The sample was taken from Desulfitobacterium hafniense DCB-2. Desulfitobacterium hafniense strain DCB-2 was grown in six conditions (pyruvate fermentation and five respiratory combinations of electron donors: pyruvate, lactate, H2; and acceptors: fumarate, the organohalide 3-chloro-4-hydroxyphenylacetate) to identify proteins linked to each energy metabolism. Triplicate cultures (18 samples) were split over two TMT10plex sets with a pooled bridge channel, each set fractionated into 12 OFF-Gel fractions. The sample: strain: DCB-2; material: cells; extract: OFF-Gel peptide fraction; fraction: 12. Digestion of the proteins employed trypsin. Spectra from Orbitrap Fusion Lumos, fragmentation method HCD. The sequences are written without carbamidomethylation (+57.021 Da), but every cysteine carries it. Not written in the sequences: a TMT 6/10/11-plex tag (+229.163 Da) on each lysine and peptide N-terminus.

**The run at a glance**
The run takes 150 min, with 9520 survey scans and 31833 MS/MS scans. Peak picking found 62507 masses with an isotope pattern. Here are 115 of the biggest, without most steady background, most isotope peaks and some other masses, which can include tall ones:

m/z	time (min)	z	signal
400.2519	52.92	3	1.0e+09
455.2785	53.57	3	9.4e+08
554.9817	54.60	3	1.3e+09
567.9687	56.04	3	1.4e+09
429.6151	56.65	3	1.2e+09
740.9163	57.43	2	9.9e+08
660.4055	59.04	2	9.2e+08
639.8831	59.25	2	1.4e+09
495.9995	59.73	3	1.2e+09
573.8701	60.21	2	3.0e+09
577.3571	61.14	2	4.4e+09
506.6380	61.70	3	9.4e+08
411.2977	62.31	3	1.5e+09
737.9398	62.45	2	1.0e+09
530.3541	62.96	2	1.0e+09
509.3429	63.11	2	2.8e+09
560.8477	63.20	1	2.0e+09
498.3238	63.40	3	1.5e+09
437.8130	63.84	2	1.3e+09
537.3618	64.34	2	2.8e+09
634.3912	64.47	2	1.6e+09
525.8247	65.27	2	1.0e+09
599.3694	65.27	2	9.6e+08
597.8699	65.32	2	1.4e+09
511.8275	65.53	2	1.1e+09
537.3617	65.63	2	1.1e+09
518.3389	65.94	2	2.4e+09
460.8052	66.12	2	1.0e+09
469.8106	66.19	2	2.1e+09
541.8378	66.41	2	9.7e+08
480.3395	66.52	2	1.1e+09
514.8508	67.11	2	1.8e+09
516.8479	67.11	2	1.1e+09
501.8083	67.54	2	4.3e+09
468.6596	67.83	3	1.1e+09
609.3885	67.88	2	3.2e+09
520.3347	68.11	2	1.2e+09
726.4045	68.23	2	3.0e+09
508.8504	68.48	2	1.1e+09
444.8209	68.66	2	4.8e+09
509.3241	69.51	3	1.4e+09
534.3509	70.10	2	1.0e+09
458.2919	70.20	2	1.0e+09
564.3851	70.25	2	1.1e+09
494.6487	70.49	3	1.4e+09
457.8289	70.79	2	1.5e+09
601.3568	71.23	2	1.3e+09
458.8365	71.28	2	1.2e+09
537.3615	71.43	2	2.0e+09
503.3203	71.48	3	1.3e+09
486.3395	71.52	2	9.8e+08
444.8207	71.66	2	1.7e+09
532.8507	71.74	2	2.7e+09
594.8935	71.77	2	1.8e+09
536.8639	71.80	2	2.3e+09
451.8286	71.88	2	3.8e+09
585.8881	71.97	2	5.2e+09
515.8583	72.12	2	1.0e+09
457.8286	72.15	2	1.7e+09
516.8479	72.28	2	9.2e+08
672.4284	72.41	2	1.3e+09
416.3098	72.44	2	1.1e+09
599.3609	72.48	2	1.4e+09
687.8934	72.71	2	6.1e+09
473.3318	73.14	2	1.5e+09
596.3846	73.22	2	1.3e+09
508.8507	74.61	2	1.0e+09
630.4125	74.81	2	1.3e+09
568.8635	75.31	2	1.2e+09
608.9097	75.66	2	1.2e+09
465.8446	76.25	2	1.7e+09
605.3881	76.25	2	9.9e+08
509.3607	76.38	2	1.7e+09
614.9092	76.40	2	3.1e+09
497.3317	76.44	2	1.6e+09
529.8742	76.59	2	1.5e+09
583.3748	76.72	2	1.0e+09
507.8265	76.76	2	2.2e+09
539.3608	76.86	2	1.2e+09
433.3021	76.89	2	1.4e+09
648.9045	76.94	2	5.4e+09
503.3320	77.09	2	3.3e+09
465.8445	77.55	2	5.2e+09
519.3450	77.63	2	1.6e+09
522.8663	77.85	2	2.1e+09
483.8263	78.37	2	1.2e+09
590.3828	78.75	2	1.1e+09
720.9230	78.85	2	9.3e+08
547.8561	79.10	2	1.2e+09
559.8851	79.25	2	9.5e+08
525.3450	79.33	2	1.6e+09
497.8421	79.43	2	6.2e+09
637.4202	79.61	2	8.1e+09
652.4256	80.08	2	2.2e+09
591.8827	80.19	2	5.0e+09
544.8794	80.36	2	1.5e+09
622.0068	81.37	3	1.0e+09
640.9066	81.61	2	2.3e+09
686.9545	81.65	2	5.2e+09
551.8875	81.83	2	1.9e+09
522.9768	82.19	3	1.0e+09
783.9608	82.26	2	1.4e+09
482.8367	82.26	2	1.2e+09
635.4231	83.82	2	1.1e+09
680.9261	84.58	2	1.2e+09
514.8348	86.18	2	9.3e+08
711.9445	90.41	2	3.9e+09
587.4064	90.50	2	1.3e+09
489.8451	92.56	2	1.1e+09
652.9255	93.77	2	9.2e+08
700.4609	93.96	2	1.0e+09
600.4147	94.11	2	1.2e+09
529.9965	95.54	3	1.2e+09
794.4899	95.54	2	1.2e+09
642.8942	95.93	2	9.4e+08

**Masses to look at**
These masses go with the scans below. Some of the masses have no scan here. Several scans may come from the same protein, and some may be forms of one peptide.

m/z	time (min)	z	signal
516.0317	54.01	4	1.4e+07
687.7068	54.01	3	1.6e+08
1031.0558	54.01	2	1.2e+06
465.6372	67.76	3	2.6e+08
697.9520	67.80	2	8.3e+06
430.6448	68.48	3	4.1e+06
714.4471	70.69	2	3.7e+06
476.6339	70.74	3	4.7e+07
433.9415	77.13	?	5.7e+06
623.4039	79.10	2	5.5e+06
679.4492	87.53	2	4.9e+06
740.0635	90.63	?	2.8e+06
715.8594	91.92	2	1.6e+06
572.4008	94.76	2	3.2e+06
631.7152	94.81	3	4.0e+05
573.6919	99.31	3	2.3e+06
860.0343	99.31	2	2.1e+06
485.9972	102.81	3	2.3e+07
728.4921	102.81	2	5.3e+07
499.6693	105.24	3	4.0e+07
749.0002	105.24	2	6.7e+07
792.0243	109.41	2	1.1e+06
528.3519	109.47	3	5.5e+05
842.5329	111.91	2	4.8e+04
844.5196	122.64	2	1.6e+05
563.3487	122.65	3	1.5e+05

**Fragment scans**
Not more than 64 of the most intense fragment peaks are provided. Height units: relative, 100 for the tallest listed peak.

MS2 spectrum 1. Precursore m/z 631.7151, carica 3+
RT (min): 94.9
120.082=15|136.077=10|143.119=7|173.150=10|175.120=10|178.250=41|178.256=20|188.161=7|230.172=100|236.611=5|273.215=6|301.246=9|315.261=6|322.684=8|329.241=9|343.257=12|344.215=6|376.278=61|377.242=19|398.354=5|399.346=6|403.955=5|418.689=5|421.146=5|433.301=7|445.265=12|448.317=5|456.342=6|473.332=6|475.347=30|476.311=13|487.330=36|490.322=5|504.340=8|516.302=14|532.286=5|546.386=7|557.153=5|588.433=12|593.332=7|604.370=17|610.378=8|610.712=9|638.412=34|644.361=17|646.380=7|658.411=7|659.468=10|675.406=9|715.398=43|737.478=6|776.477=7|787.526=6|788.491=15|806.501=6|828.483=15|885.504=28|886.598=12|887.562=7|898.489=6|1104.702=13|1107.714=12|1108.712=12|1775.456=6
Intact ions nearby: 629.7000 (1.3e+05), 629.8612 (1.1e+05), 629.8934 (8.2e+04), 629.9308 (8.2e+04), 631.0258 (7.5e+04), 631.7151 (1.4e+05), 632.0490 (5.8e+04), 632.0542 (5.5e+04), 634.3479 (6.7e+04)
Candidate: NTAQALGLGTVYVK 0.99
From: Diaminopropionate ammonia-lyase (Dhaf_2963, B8FYR3)
Fragment ions: 136.077 (imm Y); 230.172 (tag ion); 344.215 (b1); 376.278 (y1); 445.265 (b2); 475.347 (y2); 516.302 (b3); 638.412 (y3); 644.361 (b4); 715.398 (b5); 737.478 (y4); 828.483 (b6); 885.504 (b7)

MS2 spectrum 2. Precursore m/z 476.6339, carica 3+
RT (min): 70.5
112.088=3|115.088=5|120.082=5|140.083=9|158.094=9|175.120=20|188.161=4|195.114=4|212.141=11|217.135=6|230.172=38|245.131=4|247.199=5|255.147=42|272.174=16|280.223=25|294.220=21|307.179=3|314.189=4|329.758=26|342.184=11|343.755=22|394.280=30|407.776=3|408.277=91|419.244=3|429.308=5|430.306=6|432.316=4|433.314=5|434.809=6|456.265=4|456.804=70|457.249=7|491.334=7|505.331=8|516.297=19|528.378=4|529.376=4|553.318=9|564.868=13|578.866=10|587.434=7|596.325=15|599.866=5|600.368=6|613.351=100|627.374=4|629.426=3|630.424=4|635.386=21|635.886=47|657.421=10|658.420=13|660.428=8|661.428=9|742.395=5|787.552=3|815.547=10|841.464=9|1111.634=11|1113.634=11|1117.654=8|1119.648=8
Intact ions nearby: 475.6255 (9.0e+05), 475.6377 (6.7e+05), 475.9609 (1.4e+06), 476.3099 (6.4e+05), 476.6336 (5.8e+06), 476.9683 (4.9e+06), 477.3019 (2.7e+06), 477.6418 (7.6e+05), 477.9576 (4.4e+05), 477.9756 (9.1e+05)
Candidate: KVEPPFPR 0.99
From: Alanine--tRNA ligase (alaS, Q24UT2)
Fragment ions: 112.088 (imm R-NH3); 120.082 (imm F); 158.094 (y1-NH3); 175.120 (y1); 195.114 (internal PP); 217.135 (internal PF-CO); 230.172 (tag ion); 245.131 (internal PF); 255.147 (y2-NH3); 272.174 (y2); 294.220 (b1++); 307.179 (y5++); 342.184 (internal PPF); 343.755 (b2++); 408.277 (b3++); 419.244 (y3); 456.804 (b4++); 505.331 (b5++); 516.297 (y4); 578.866 (b6++); 587.434 (b1); 596.325 (y5-NH3); 613.351 (y5); 742.395 (y6); 787.552 (a3); 815.547 (b3); 841.464 (y7)

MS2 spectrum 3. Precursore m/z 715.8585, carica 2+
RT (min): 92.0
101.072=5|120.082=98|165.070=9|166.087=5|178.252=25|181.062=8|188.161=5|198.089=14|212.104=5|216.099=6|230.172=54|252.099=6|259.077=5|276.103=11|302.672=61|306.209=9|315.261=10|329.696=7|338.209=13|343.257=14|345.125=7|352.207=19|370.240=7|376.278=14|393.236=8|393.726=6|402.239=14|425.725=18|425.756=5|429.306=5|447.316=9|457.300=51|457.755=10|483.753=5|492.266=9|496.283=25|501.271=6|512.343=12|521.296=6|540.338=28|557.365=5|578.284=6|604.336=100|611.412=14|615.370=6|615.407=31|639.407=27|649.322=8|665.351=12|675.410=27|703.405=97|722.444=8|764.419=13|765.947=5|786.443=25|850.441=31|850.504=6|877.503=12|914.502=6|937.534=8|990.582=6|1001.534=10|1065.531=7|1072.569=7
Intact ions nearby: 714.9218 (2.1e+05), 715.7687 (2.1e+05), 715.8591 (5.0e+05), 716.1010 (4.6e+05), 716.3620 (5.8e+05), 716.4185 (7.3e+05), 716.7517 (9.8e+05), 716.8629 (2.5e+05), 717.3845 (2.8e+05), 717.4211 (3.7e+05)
Candidate: unidentified

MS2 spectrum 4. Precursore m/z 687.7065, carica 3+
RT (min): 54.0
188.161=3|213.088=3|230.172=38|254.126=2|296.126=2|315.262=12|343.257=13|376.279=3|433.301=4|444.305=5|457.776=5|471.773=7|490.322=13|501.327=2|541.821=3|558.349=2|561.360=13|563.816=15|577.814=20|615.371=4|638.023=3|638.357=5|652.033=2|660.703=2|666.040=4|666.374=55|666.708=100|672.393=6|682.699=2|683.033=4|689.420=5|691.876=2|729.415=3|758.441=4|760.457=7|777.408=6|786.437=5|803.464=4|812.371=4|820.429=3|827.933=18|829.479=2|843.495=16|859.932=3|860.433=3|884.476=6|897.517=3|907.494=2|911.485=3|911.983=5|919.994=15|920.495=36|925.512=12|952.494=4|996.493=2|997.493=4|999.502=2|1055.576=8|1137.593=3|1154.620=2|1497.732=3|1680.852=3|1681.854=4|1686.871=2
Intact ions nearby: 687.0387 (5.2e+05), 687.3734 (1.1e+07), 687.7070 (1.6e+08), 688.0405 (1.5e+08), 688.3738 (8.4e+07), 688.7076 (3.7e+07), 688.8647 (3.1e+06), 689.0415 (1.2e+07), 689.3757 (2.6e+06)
Candidate: ITGGGGGGRPDM[Oxidation]AQAGGK 0.99
From: Alanine--tRNA ligase (alaS, Q24UT2)
Fragment ions: 230.172 (tag ion); 315.262 (a1); 343.257 (b1); 376.279 (y1); 433.301 (y2); 444.305 (b2); 471.773 (b9++); 490.322 (y3); 501.327 (b3); 558.349 (b4); 561.360 (y4); 577.814 (b11++); 615.371 (b5); 666.374 (precursor-CH4SO+++); 666.708 (precursor-CH4SO+++ M+1); 672.393 (b6); 689.420 (y5); 729.415 (b7); 758.441 (a8); 760.457 (y6); 786.437 (b8); 827.933 (y17-CH4SO++); 843.495 (y7-CH4SO); 859.932 (y17++); 860.433 (y17++ M+1); 907.494 (y7); 925.512 (b9-NH3); 1055.576 (y9-CH4SO); 1137.593 (b11-NH3); 1154.620 (b11)

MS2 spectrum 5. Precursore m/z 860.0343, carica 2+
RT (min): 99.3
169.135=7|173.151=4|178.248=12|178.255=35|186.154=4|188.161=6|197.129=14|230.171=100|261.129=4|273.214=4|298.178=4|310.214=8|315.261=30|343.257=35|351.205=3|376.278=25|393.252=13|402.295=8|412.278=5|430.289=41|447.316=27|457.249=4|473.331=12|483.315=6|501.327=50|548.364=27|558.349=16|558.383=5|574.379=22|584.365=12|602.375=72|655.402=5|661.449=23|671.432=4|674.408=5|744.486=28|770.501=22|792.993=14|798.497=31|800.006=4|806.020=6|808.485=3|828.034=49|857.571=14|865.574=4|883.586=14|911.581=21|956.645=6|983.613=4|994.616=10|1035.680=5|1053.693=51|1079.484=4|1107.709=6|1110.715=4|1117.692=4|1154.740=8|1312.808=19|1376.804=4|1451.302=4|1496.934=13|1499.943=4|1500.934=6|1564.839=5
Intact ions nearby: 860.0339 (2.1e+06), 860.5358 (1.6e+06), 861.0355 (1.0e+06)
Candidate: ISATPVIM[Oxidation]LTAK 0.99
From: Stage 0 sporulation protein A homolog (Dhaf_1367, B8G2A5)
Fragment ions: 169.135 (internal PV-CO); 197.129 (internal PV); 230.171 (tag ion); 261.129 (internal IM[Oxidation]); 298.178 (internal TPV); 310.214 (internal PVI); 315.261 (a1); 343.257 (b1); 376.278 (y1); 402.295 (a2); 412.278 (b2-H2O); 430.289 (b2); 447.316 (y2); 457.249 (internal PVIM[Oxidation]); 473.331 (a3); 483.315 (b3-H2O); 501.327 (b3); 548.364 (y3); 574.379 (a4); 584.365 (b4-H2O); 602.375 (b4); 661.449 (y4); 744.486 (y5-CH4SO); 770.501 (a6); 798.497 (b6); 808.485 (y5); 828.034 (precursor-CH4SO++); 857.571 (y6-CH4SO); 883.586 (a7); 911.581 (b7); 956.645 (y7-CH4SO); 994.616 (b8-CH4SO); 1053.693 (y8-CH4SO); 1107.709 (b9-CH4SO); 1117.692 (y8); 1154.740 (y9-CH4SO); 1312.808 (y11-CH4SO); 1376.804 (y11)

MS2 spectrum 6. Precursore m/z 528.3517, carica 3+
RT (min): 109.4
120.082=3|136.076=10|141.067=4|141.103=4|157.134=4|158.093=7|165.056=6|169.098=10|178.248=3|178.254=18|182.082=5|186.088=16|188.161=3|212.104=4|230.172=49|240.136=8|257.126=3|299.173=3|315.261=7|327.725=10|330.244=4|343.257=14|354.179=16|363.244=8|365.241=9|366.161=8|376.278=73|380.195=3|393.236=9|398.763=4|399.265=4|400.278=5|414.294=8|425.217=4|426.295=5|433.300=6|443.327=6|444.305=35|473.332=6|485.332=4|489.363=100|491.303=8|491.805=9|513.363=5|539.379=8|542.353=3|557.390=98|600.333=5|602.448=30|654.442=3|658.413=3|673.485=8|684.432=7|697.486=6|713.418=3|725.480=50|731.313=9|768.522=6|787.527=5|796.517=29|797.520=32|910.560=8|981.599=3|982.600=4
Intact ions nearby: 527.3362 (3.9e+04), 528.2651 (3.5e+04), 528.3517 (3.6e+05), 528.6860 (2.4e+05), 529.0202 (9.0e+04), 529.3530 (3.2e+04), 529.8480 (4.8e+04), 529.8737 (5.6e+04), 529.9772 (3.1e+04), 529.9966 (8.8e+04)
Candidate: LTIPAANALLK 0.99
From: DNA-directed DNA polymerase (Dhaf_0061, B8FY25)
Fragment ions: 141.103 (internal PA-CO); 158.093 (internal AN-CO); 169.098 (internal PA); 186.088 (internal AN); 230.172 (tag ion); 240.136 (internal PAA); 257.126 (internal AAN); 299.173 (internal NAL); 315.261 (a1); 343.257 (b1); 354.179 (internal PAAN); 376.278 (y1); 425.217 (internal PAANA); 426.295 (b2-H2O); 444.305 (b2); 489.363 (y2); 539.379 (b3-H2O); 557.390 (b3); 602.448 (y3); 654.442 (b4); 673.485 (y4); 697.486 (a5); 725.480 (b5); 768.522 (a6); 787.527 (y5); 796.517 (b6); 910.560 (b7); 981.599 (b8)

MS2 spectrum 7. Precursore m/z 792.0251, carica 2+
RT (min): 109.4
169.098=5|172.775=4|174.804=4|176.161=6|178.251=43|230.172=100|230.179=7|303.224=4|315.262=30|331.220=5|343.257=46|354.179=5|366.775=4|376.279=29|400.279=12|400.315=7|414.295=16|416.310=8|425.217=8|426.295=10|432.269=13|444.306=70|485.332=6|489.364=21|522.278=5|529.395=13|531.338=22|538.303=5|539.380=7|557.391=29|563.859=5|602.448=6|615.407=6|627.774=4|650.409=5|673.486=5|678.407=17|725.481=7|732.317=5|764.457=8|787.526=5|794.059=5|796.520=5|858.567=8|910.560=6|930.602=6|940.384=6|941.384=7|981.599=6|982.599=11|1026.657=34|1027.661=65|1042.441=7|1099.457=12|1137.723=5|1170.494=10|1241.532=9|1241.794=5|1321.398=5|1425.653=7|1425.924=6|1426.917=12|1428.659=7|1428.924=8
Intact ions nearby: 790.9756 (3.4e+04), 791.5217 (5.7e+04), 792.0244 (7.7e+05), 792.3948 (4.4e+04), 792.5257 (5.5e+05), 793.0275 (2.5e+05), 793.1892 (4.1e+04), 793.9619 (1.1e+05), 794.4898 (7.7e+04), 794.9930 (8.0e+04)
Same neutral mass as scan 6, at another charge and at about the same time. Shared peaks include scan 6's b6, b7, b8, y1, y2, y3, y4 and y5.
Candidate: LTIPAANALLK 0.99
From: DNA-directed DNA polymerase (Dhaf_0061, B8FY25)
Fragment ions: 230.172 (tag ion); 315.262 (a1); 343.257 (b1); 354.179 (internal PAAN); 376.279 (y1); 416.310 (a2); 425.217 (internal PAANA); 426.295 (b2-H2O); 444.306 (b2); 489.364 (y2); 529.395 (a3); 538.303 (internal PAANAL); 539.380 (b3-H2O); 557.391 (b3); 602.448 (y3); 673.486 (y4); 725.481 (b5); 787.526 (y5); 796.520 (b6); 858.567 (y6); 910.560 (b7); 981.599 (b8); 1026.657 (y8)

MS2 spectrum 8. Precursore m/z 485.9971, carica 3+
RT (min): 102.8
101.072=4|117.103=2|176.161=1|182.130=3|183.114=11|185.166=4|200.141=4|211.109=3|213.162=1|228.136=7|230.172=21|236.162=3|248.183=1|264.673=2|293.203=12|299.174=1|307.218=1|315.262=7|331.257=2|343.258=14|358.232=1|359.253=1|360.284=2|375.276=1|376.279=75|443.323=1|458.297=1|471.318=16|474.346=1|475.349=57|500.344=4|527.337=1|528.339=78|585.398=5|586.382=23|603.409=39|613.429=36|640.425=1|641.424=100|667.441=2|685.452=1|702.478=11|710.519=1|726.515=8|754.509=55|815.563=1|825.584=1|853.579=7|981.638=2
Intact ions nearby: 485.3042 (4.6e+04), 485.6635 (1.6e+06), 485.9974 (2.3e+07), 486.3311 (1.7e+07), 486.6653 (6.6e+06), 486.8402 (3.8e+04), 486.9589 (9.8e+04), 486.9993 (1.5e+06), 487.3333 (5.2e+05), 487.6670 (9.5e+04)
Candidate: IQGLLVQVK 0.99
From: Alanine--tRNA ligase (alaS, Q24UT2)
Fragment ions: 101.072 (imm Q); 185.166 (internal LV-CO); 200.141 (internal VQ-CO); 213.162 (internal LV); 228.136 (internal VQ); 230.172 (tag ion); 299.174 (internal QGL); 315.262 (a1); 343.258 (b1); 359.253 (y1-NH3); 376.279 (y1); 443.323 (a2); 471.318 (b2); 475.349 (y2); 500.344 (a3); 528.339 (b3); 585.398 (y3-H2O); 586.382 (y3-NH3); 603.409 (y3); 613.429 (a4); 641.424 (b4); 685.452 (y4-NH3); 702.478 (y4); 726.515 (a5); 754.509 (b5); 815.563 (y5); 825.584 (a6); 853.579 (b6); 981.638 (b7)

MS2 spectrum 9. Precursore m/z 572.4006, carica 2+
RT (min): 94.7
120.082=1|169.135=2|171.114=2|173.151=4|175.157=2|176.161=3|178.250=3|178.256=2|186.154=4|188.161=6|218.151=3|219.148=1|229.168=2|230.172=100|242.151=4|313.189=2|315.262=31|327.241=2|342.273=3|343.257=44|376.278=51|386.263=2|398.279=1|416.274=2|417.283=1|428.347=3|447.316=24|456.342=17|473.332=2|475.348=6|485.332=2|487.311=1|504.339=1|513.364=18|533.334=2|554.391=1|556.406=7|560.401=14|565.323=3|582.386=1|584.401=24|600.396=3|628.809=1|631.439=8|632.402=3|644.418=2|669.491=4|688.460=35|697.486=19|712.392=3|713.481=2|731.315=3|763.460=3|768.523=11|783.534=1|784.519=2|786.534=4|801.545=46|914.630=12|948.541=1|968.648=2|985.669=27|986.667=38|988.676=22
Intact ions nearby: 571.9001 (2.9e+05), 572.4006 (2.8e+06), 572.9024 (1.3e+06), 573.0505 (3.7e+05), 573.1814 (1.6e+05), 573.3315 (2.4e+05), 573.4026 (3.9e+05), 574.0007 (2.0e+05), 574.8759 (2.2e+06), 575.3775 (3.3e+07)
Candidate: ILGALAK 0.99
From: Stage 0 sporulation protein A homolog (Dhaf_1367, B8G2A5)
Fragment ions: 171.114 (internal LG); 230.172 (tag ion); 242.151 (internal LGA); 313.189 (internal GALA); 315.262 (a1); 343.257 (b1); 376.278 (y1); 428.347 (a2); 447.316 (y2); 456.342 (b2); 513.364 (b3); 556.406 (a4); 560.401 (y3); 584.401 (b4); 631.439 (y4); 669.491 (a5); 688.460 (y5); 697.486 (b5); 768.523 (b6); 784.519 (y6-NH3); 801.545 (y6)

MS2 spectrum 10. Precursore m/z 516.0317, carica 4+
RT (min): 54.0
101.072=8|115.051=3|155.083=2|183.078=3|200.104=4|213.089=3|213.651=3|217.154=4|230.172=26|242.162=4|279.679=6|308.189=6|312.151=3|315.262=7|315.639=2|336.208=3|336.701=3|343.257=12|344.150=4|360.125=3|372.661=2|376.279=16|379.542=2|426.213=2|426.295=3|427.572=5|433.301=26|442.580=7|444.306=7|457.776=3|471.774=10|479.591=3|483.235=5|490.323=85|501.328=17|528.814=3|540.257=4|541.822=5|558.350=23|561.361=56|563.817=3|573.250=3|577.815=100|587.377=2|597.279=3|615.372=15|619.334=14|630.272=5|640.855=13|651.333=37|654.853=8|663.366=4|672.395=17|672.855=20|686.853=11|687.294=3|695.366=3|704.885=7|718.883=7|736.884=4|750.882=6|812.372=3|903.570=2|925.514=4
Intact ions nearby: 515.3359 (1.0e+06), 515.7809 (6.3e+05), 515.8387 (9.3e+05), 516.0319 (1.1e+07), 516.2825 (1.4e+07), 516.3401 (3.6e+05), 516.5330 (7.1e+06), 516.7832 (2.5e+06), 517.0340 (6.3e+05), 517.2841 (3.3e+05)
Same neutral mass as scan 4, in a different charge state and at about the same time. Shared peaks include scan 4's b5, b6, b9++, b11++, y1, y2, y3 and y4.
Candidate: ITGGGGGGRPDM[Oxidation]AQAGGK 0.99
From: Alanine--tRNA ligase (alaS, Q24UT2)
Fragment ions: 101.072 (imm Q); 115.051 (internal GG); 200.104 (internal AQ); 213.089 (internal PD); 217.154 (y2++); 230.172 (tag ion); 315.262 (a1); 336.701 (y5-NH3++); 343.257 (b1); 360.125 (internal PDM[Oxidation]); 376.279 (y1); 426.213 (internal GRPD); 426.295 (b2-H2O); 433.301 (y2); 444.306 (b2); 471.774 (b9++); 490.323 (y3); 501.328 (b3); 558.350 (b4); 561.361 (y4); 577.815 (b11++); 587.377 (a5); 615.372 (b5); 651.333 (b12++); 663.366 (y12-CH4SO++); 672.395 (b6); 686.853 (b13++); 695.366 (y12++); 750.882 (b14++); 925.514 (b9-NH3)

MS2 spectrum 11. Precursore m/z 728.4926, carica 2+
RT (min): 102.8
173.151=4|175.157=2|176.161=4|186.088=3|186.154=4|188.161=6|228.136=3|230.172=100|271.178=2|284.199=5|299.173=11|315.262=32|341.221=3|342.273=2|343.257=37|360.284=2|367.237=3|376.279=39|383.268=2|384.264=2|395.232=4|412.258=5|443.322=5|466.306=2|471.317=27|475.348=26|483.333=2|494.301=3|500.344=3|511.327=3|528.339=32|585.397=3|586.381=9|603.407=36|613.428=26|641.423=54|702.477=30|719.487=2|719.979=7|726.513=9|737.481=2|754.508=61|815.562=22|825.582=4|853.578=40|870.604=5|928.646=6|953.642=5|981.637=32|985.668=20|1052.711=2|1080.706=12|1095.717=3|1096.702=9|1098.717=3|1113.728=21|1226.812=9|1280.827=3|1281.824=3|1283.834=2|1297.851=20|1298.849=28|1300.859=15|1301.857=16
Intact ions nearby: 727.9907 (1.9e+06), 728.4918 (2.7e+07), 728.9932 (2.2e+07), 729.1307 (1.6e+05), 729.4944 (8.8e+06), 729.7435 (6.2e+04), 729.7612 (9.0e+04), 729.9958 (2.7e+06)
Same neutral mass as scan 8, at another charge and at about the same time. Shared peaks include scan 8's b5, b6, b7, y1, y2, y3, y4 and y5.
Candidate: IQGLLVQVK 0.99
From: Alanine--tRNA ligase (alaS, Q24UT2)
Fragment ions: 186.088 (internal QG); 228.136 (internal VQ); 230.172 (tag ion); 284.199 (internal GLL); 299.173 (internal QGL); 315.262 (a1); 341.221 (internal LVQ); 343.257 (b1); 376.279 (y1); 383.268 (internal GLLV); 412.258 (internal QGLL); 443.322 (a2); 471.317 (b2); 475.348 (y2); 500.344 (a3); 528.339 (b3); 585.397 (y3-H2O); 586.381 (y3-NH3); 603.407 (y3); 613.428 (a4); 641.423 (b4); 702.477 (y4); 719.487 (precursor-H2O++); 719.979 (precursor-NH3++); 726.513 (a5); 737.481 (b5-NH3); 754.508 (b5); 815.562 (y5); 825.582 (a6); 853.578 (b6); 928.646 (y6); 953.642 (a7); 981.637 (b7); 985.668 (y7); 1052.711 (a8); 1080.706 (b8); 1096.702 (y8-NH3); 1113.728 (y8)

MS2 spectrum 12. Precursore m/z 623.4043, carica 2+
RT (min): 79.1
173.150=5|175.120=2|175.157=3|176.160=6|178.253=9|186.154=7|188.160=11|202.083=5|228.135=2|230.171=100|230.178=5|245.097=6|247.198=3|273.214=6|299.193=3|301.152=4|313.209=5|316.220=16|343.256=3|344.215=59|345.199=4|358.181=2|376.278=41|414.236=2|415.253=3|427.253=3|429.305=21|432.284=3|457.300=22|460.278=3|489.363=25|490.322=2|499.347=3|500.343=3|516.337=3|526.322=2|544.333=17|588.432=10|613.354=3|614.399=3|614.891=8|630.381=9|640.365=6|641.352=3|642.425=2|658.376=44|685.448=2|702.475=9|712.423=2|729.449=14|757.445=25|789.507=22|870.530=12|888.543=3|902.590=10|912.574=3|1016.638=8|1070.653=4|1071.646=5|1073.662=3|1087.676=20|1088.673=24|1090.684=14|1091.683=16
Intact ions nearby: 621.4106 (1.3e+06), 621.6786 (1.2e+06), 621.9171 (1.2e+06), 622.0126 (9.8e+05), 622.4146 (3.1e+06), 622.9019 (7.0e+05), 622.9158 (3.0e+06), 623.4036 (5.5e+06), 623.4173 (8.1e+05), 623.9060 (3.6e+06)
Candidate: NISNVLK 0.99
From: Stage 0 sporulation protein A homolog (Dhaf_1367, B8G2A5)
Fragment ions: 202.083 (internal SN); 230.171 (tag ion); 301.152 (internal SNV); 316.220 (a1); 344.215 (b1); 376.278 (y1); 414.236 (internal ISNV); 429.305 (a2); 457.300 (b2); 489.363 (y2); 516.337 (a3); 526.322 (b3-H2O); 544.333 (b3); 588.432 (y3); 614.399 (precursor-H2O++); 614.891 (precursor-NH3++); 630.381 (a4); 640.365 (b4-H2O); 641.352 (b4-NH3); 658.376 (b4); 685.448 (y4-NH3); 702.475 (y4); 729.449 (a5); 757.445 (b5); 789.507 (y5); 870.530 (b6); 902.590 (y6)

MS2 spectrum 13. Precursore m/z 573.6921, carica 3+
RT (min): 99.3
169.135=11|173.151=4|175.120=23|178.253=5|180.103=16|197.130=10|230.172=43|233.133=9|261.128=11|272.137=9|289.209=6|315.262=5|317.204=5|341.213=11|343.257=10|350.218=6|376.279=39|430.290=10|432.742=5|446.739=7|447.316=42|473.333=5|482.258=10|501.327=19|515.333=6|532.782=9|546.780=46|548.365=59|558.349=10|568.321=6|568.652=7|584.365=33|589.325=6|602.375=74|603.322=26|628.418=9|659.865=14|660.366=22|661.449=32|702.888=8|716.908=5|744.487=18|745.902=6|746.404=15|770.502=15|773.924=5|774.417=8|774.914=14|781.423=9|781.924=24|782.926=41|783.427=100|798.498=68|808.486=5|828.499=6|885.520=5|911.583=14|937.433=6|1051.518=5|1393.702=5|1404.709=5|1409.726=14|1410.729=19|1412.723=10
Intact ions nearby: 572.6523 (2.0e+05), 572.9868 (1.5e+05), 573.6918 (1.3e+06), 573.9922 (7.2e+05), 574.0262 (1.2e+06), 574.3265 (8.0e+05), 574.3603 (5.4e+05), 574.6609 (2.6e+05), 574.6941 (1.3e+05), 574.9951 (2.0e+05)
The same neutral mass as scan 5, in a different charge state and at about the same time. The peaks in common include scan 5's b4, b6, b7, y1, y2, y3, y4 and y5.
Candidate: ISATPVIM[Oxidation]LTAK 0.99
From: Stage 0 sporulation protein A homolog (Dhaf_1367, B8G2A5)
Fragment ions: 230.172 (tag ion); 315.262 (a1); 343.257 (b1); 376.279 (y1); 430.290 (b2); 447.316 (y2); 473.333 (a3); 501.327 (b3); 548.365 (y3); 584.365 (b4-H2O); 602.375 (b4); 661.449 (y4); 744.487 (y5-CH4SO); 770.502 (a6); 798.498 (b6); 808.486 (y5); 911.583 (b7)

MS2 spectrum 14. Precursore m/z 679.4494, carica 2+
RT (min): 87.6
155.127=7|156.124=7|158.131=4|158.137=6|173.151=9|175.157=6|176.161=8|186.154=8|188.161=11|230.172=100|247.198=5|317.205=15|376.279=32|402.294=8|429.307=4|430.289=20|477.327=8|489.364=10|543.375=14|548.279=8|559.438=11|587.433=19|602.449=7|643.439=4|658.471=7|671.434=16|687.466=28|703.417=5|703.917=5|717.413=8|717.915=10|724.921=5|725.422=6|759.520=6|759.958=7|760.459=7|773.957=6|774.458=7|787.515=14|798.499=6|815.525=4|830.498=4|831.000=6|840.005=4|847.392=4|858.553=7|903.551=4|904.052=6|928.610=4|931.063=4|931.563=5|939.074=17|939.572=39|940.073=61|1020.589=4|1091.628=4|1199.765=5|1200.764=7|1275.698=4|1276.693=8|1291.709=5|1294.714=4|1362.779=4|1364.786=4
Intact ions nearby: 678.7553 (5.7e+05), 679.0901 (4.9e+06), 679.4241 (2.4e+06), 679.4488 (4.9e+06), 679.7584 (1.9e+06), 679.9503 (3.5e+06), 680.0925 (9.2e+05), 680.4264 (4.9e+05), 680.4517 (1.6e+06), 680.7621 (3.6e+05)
Candidate: SIIQPLTK 0.99
From: Amino acid permease (Dhaf_4627, B8FXM7)
Fragment ions: 230.172 (tag ion); 317.205 (b1); 376.279 (y1); 402.294 (a2); 430.289 (b2); 477.327 (y2); 543.375 (b3); 643.439 (a4); 671.434 (b4); 687.466 (y4); 798.499 (y5-NH3); 815.525 (y5); 928.610 (y6)

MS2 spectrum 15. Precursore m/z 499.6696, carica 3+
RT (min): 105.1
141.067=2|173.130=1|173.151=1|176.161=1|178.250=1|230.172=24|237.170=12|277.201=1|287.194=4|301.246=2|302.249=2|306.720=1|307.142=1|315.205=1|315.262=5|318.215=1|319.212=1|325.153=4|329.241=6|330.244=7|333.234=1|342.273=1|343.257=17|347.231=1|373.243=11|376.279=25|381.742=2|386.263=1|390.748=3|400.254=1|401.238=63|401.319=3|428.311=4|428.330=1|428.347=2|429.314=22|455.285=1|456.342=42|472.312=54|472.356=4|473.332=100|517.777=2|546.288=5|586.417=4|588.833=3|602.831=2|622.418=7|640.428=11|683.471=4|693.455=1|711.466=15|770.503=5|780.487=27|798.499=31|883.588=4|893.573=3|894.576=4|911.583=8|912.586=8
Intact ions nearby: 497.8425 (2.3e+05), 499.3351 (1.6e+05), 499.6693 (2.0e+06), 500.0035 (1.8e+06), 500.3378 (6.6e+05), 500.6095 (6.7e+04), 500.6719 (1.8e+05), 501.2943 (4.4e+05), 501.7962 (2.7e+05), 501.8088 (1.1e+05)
Candidate: ILPSASLIPK 0.99
From: Alanine--tRNA ligase (alaS, Q24UT2)
Fragment ions: 230.172 (tag ion); 237.170 (y2++); 315.262 (a1); 343.257 (b1); 376.279 (y1); 428.347 (a2); 456.342 (b2); 473.332 (y2); 586.417 (y3); 622.418 (b4-H2O); 640.428 (b4); 683.471 (a5); 693.455 (b5-H2O); 711.466 (b5); 770.503 (a6); 780.487 (b6-H2O); 798.499 (b6); 883.588 (a7); 893.573 (b7-H2O); 894.576 (b7-H2O M+1); 911.583 (b7); 912.586 (b7 M+1)

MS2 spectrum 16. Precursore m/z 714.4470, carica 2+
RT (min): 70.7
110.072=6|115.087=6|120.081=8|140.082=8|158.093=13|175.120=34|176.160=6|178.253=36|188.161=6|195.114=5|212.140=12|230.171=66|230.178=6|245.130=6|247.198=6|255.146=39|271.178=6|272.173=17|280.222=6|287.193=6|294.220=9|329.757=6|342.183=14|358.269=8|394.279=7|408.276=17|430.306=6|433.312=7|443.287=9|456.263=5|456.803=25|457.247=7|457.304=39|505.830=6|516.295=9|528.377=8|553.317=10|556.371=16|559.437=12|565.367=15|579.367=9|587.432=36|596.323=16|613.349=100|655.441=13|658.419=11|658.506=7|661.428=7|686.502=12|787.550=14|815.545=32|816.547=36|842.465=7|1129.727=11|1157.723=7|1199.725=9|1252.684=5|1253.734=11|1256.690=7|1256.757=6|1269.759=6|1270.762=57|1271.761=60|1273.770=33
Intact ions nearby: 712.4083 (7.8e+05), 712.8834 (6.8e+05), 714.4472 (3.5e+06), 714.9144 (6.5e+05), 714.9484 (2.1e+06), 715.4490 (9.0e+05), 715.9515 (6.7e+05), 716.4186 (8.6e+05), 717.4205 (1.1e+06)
The same neutral mass as scan 2, at another charge and at about the same time. Shared peaks include scan 2's b1, b3, b4++, y1, y2, y4 and y5.
Candidate: KVEPPFPR 0.99
From: Alanine--tRNA ligase (alaS, Q24UT2)
Fragment ions: 120.081 (imm F); 158.093 (y1-NH3); 175.120 (y1); 230.171 (tag ion); 255.146 (y2-NH3); 272.173 (y2); 342.183 (internal PPF); 456.803 (b4++); 516.295 (y4); 559.437 (a1); 587.432 (b1); 596.323 (y5-NH3); 613.349 (y5); 658.506 (a2); 686.502 (b2); 787.550 (a3); 815.545 (b3)

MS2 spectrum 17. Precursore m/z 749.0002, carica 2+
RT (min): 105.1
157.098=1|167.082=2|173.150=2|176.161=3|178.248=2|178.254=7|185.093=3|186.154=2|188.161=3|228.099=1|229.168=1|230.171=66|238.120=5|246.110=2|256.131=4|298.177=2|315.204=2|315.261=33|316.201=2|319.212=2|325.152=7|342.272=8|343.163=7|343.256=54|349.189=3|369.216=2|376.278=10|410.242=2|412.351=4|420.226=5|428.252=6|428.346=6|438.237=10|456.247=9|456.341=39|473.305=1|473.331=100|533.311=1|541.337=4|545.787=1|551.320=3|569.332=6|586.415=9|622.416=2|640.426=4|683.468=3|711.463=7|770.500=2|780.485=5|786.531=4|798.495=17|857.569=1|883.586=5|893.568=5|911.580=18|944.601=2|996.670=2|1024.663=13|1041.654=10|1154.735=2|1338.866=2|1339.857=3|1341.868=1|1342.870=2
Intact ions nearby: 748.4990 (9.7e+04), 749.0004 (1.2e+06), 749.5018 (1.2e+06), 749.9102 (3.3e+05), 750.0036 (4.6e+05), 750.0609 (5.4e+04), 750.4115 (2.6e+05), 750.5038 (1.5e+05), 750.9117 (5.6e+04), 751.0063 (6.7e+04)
Same neutral mass as scan 15, at another charge and at about the same time. Recurring here: scan 15's b2, b4, b5, b6, b7, y1, y2 and y3.
Candidate: ILPSASLIPK 0.99
From: Alanine--tRNA ligase (alaS, Q24UT2)
Fragment ions: 157.098 (internal PS-CO); 167.082 (internal PS-H2O); 185.093 (internal PS); 228.099 (internal SAS-H2O); 230.171 (tag ion); 238.120 (internal PSA-H2O); 246.110 (internal SAS); 256.131 (internal PSA); 298.177 (internal LPS); 315.261 (a1); 343.163 (internal PSAS); 343.256 (b1); 369.216 (internal LPSA); 376.278 (y1); 428.346 (a2); 456.247 (internal PSASL); 456.341 (b2); 473.331 (y2); 569.332 (internal PSASLI); 586.415 (y3); 622.416 (b4-H2O); 640.426 (b4); 683.468 (a5); 711.463 (b5); 770.500 (a6); 780.485 (b6-H2O); 786.531 (y5); 798.495 (b6); 857.569 (y6); 883.586 (a7); 893.568 (b7-H2O); 911.580 (b7); 944.601 (y7); 996.670 (a8); 1024.663 (b8); 1041.654 (y8); 1154.735 (y9)

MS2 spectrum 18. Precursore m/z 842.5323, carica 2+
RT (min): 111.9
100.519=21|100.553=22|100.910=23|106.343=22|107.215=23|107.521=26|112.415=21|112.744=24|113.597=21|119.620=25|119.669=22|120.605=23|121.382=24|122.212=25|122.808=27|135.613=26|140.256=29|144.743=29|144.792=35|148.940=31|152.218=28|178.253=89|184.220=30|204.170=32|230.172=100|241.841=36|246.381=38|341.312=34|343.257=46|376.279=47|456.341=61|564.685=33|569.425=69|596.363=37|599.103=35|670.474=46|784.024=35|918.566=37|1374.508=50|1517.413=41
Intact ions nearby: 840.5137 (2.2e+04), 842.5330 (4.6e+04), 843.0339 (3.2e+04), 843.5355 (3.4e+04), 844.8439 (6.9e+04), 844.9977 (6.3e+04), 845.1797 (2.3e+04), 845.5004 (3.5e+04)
Candidate: IILTVYGVGYK 0.75; alternatively something else 0.25
From: Stage 0 sporulation protein A homolog (Dhaf_1367, B8G2A5), if the peptide is right
Fragment ions: 230.172 (tag ion); 343.257 (b1); 376.279 (y1); 456.341 (b2); 569.425 (b3); 596.363 (y3); 670.474 (b4)

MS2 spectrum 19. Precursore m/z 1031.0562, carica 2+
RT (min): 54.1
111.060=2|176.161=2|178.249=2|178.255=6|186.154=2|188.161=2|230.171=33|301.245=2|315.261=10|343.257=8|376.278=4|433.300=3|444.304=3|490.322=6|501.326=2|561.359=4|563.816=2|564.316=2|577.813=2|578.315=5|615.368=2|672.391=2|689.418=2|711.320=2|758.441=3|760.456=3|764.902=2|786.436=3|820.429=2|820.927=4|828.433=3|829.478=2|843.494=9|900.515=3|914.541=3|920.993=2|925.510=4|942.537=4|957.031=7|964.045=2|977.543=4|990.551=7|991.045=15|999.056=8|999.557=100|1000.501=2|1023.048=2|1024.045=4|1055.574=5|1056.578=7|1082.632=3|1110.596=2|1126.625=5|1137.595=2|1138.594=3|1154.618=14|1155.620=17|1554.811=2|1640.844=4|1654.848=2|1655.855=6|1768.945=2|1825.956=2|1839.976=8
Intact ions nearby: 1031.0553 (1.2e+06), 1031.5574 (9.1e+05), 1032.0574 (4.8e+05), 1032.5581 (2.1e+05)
The same neutral mass as scan 10, in a different charge state and at about the same time. The peaks in common include scan 10's b3, b5, b6, b11++, y1, y2, y3 and y4.
Candidate: ITGGGGGGRPDM[Oxidation]AQAGGK 0.99
From: Alanine--tRNA ligase (alaS, Q24UT2)
Fragment ions: 230.171 (tag ion); 315.261 (a1); 343.257 (b1); 376.278 (y1); 433.300 (y2); 444.304 (b2); 490.322 (y3); 501.326 (b3); 561.359 (y4); 577.813 (b11++); 615.368 (b5); 672.391 (b6); 689.418 (y5); 758.441 (a8); 760.456 (y6); 786.436 (b8); 843.494 (y7-CH4SO); 914.541 (a9); 925.510 (b9-NH3); 942.537 (b9); 999.056 (precursor-CH4SO++); 1055.574 (y9-CH4SO); 1056.578 (y9-CH4SO M+1); 1126.625 (a11); 1137.595 (b11-NH3); 1154.618 (b11); 1155.620 (b11 M+1); 1654.848 (y17-CH4SO)

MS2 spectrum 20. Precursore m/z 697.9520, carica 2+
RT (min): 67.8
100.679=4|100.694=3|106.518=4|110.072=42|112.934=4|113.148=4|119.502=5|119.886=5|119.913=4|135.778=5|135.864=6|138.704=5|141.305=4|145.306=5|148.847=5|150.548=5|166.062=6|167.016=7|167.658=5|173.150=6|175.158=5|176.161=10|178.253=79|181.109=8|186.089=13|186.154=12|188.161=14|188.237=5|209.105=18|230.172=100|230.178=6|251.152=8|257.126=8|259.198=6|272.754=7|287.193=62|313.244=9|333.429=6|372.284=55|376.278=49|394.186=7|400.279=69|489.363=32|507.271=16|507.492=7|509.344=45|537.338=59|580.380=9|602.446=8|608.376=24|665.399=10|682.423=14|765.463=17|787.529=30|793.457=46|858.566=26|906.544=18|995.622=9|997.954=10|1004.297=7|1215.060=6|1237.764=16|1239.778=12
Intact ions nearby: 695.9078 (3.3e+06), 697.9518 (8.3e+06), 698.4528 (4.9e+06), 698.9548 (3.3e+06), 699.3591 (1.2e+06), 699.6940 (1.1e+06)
Candidate: GLHAGQIIK 0.99
From: Alanine--tRNA ligase (alaS, Q24UT2)
Fragment ions: 110.072 (imm H); 181.109 (internal HA-CO); 186.089 (internal GQ); 209.105 (internal HA); 230.172 (tag ion); 251.152 (internal LH); 257.126 (internal AGQ); 259.198 (a1); 287.193 (b1); 372.284 (a2); 376.278 (y1); 394.186 (internal HAGQ); 400.279 (b2); 489.363 (y2); 509.344 (a3); 537.338 (b3); 580.380 (a4); 602.446 (y3); 608.376 (b4); 665.399 (b5); 765.463 (a6); 787.529 (y5); 793.457 (b6); 858.566 (y6); 906.544 (b7); 995.622 (y7)

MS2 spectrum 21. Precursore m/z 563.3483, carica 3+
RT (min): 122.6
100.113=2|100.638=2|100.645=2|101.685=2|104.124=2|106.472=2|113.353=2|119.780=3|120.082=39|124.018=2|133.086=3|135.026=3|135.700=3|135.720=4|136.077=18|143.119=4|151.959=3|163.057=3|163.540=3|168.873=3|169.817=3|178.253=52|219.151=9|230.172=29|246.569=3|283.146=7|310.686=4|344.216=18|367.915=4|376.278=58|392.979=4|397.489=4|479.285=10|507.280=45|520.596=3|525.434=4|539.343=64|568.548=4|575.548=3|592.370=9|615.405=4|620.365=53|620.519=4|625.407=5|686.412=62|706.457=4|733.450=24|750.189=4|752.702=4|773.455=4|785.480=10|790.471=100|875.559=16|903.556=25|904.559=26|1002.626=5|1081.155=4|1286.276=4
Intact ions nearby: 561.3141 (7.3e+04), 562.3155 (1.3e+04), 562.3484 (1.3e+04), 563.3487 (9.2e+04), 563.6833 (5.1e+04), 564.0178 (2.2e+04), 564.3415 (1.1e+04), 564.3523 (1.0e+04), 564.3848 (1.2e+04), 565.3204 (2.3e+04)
Candidate: NYLLGLVFYK 0.99
From: site-specific DNA-methyltransferase (adenine-specific) (Dhaf_3954, B8FSH9)
Fragment ions: 120.082 (imm F); 136.077 (imm Y); 230.172 (tag ion); 344.216 (b1); 376.278 (y1); 479.285 (a2); 507.280 (b2); 539.343 (y2); 592.370 (a3); 620.365 (b3); 686.412 (y3); 733.450 (b4); 785.480 (y4); 790.471 (b5); 875.559 (a6); 903.556 (b6); 904.559 (b6 M+1); 1002.626 (b7)

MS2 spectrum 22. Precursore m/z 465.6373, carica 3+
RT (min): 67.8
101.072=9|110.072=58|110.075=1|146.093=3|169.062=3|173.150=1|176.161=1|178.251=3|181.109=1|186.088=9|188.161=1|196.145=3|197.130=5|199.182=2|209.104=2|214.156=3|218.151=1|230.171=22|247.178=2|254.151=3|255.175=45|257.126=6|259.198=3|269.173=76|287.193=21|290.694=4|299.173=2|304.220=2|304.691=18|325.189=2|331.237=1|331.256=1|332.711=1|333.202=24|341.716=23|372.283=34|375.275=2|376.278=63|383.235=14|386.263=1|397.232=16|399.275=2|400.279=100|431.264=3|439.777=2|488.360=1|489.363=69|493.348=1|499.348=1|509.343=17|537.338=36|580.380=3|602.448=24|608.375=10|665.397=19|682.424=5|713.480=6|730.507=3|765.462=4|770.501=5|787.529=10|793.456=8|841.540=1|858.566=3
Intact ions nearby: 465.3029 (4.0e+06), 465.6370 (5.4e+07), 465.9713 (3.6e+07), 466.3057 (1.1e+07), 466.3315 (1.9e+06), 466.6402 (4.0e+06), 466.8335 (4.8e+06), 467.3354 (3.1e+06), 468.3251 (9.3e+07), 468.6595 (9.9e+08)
Same neutral mass as scan 20, in a different charge state and at about the same time. Recurring here: that scan's b4, b5, b6, y1, y2, y3, y5 and y6.
Candidate: GLHAGQIIK 0.99
From: Alanine--tRNA ligase (alaS, Q24UT2)
Fragment ions: 101.072 (imm Q); 110.072 (imm H); 181.109 (internal HA-CO); 186.088 (internal GQ); 209.104 (internal HA); 230.171 (tag ion); 257.126 (internal AGQ); 259.198 (a1); 269.173 (b3++); 287.193 (b1); 299.173 (internal GQI); 304.691 (b4++); 333.202 (b5++); 372.283 (a2); 376.278 (y1); 397.232 (b6++); 400.279 (b2); 489.363 (y2); 509.343 (a3); 537.338 (b3); 580.380 (a4); 602.448 (y3); 608.375 (b4); 665.397 (b5); 713.480 (y4-NH3); 730.507 (y4); 765.462 (a6); 770.501 (y5-NH3); 787.529 (y5); 793.456 (b6); 841.540 (y6-NH3); 858.566 (y6)

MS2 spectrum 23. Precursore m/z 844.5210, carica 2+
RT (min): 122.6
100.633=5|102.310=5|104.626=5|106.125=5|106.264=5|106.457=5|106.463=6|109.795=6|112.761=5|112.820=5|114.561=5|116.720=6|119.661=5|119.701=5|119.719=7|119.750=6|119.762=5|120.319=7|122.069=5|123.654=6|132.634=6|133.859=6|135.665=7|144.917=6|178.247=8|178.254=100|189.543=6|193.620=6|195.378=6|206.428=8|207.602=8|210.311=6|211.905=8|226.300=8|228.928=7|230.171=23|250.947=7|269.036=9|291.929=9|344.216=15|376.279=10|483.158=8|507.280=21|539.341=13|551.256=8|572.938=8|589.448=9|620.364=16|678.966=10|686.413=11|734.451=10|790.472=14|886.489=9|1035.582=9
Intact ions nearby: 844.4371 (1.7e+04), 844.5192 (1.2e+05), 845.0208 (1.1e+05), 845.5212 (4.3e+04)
The same neutral mass as scan 21, in a different charge state and at about the same time. Recurring here: that scan's b1, b2, b3, b5, y1, y2 and y3.
Candidate: NYLLGLVFYK 0.99
From: site-specific DNA-methyltransferase (adenine-specific) (Dhaf_3954, B8FSH9)
Fragment ions: 230.171 (tag ion); 344.216 (b1); 376.279 (y1); 507.280 (b2); 539.341 (y2); 620.364 (b3); 686.413 (y3); 790.472 (b5)

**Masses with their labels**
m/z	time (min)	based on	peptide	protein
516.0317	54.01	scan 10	ITGGGGGGRPDM[Oxidation]AQAGGK	alaS
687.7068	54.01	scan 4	ITGGGGGGRPDM[Oxidation]AQAGGK	alaS
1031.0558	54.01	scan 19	ITGGGGGGRPDM[Oxidation]AQAGGK	alaS
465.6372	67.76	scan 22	GLHAGQIIK	alaS
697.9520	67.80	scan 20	GLHAGQIIK	alaS
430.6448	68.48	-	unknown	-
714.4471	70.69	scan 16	KVEPPFPR	alaS
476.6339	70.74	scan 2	KVEPPFPR	alaS
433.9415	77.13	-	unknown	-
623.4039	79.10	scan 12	NISNVLK	Stage 0 sporulation protein A homolog (B8G2A5)
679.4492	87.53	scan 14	SIIQPLTK	Amino acid permease (B8FXM7)
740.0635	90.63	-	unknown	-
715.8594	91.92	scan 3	unknown	-
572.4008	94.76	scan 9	ILGALAK	Stage 0 sporulation protein A homolog (B8G2A5)
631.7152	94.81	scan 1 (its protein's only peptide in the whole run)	NTAQALGLGTVYVK	Diaminopropionate ammonia-lyase (B8FYR3) (rests on one peptide)
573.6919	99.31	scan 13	ISATPVIM[Oxidation]LTAK	Stage 0 sporulation protein A homolog (B8G2A5)
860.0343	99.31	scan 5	ISATPVIM[Oxidation]LTAK	Stage 0 sporulation protein A homolog (B8G2A5)
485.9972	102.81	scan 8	IQGLLVQVK	alaS
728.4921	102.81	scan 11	IQGLLVQVK	alaS
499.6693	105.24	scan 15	ILPSASLIPK	alaS
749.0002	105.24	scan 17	ILPSASLIPK	alaS
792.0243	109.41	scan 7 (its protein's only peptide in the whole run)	LTIPAANALLK	DNA-directed DNA polymerase (B8FY25) (rests on one peptide)
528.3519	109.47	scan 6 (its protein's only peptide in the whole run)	LTIPAANALLK	DNA-directed DNA polymerase (B8FY25) (rests on one peptide)
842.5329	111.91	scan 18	IILTVYGVGYK (uncertain)	Stage 0 sporulation protein A homolog (B8G2A5), if the peptide is right
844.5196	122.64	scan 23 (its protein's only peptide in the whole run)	NYLLGLVFYK	site-specific DNA-methyltransferase (adenine-specific) (B8FSH9) (rests on one peptide)
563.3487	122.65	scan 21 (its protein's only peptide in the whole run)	NYLLGLVFYK	site-specific DNA-methyltransferase (adenine-specific) (B8FSH9) (rests on one peptide)

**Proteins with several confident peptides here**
- Scans 2, 4, 8, 10, 11, 15, 16, 17, 19, 20 and 22: 5 peptides of Alanine--tRNA ligase (alaS, Q24UT2). These scans cover residues 22-31, 53-60, 731-739, 824-832 and 837-854 of its 875 residues.
- Scans 5, 9, 12 and 13: 3 peptides of Stage 0 sporulation protein A homolog (Dhaf_1367, B8G2A5). These scans cover residues 11-17, 69-80 and 160-166 of its 230 residues. Scan 18 may belong here too.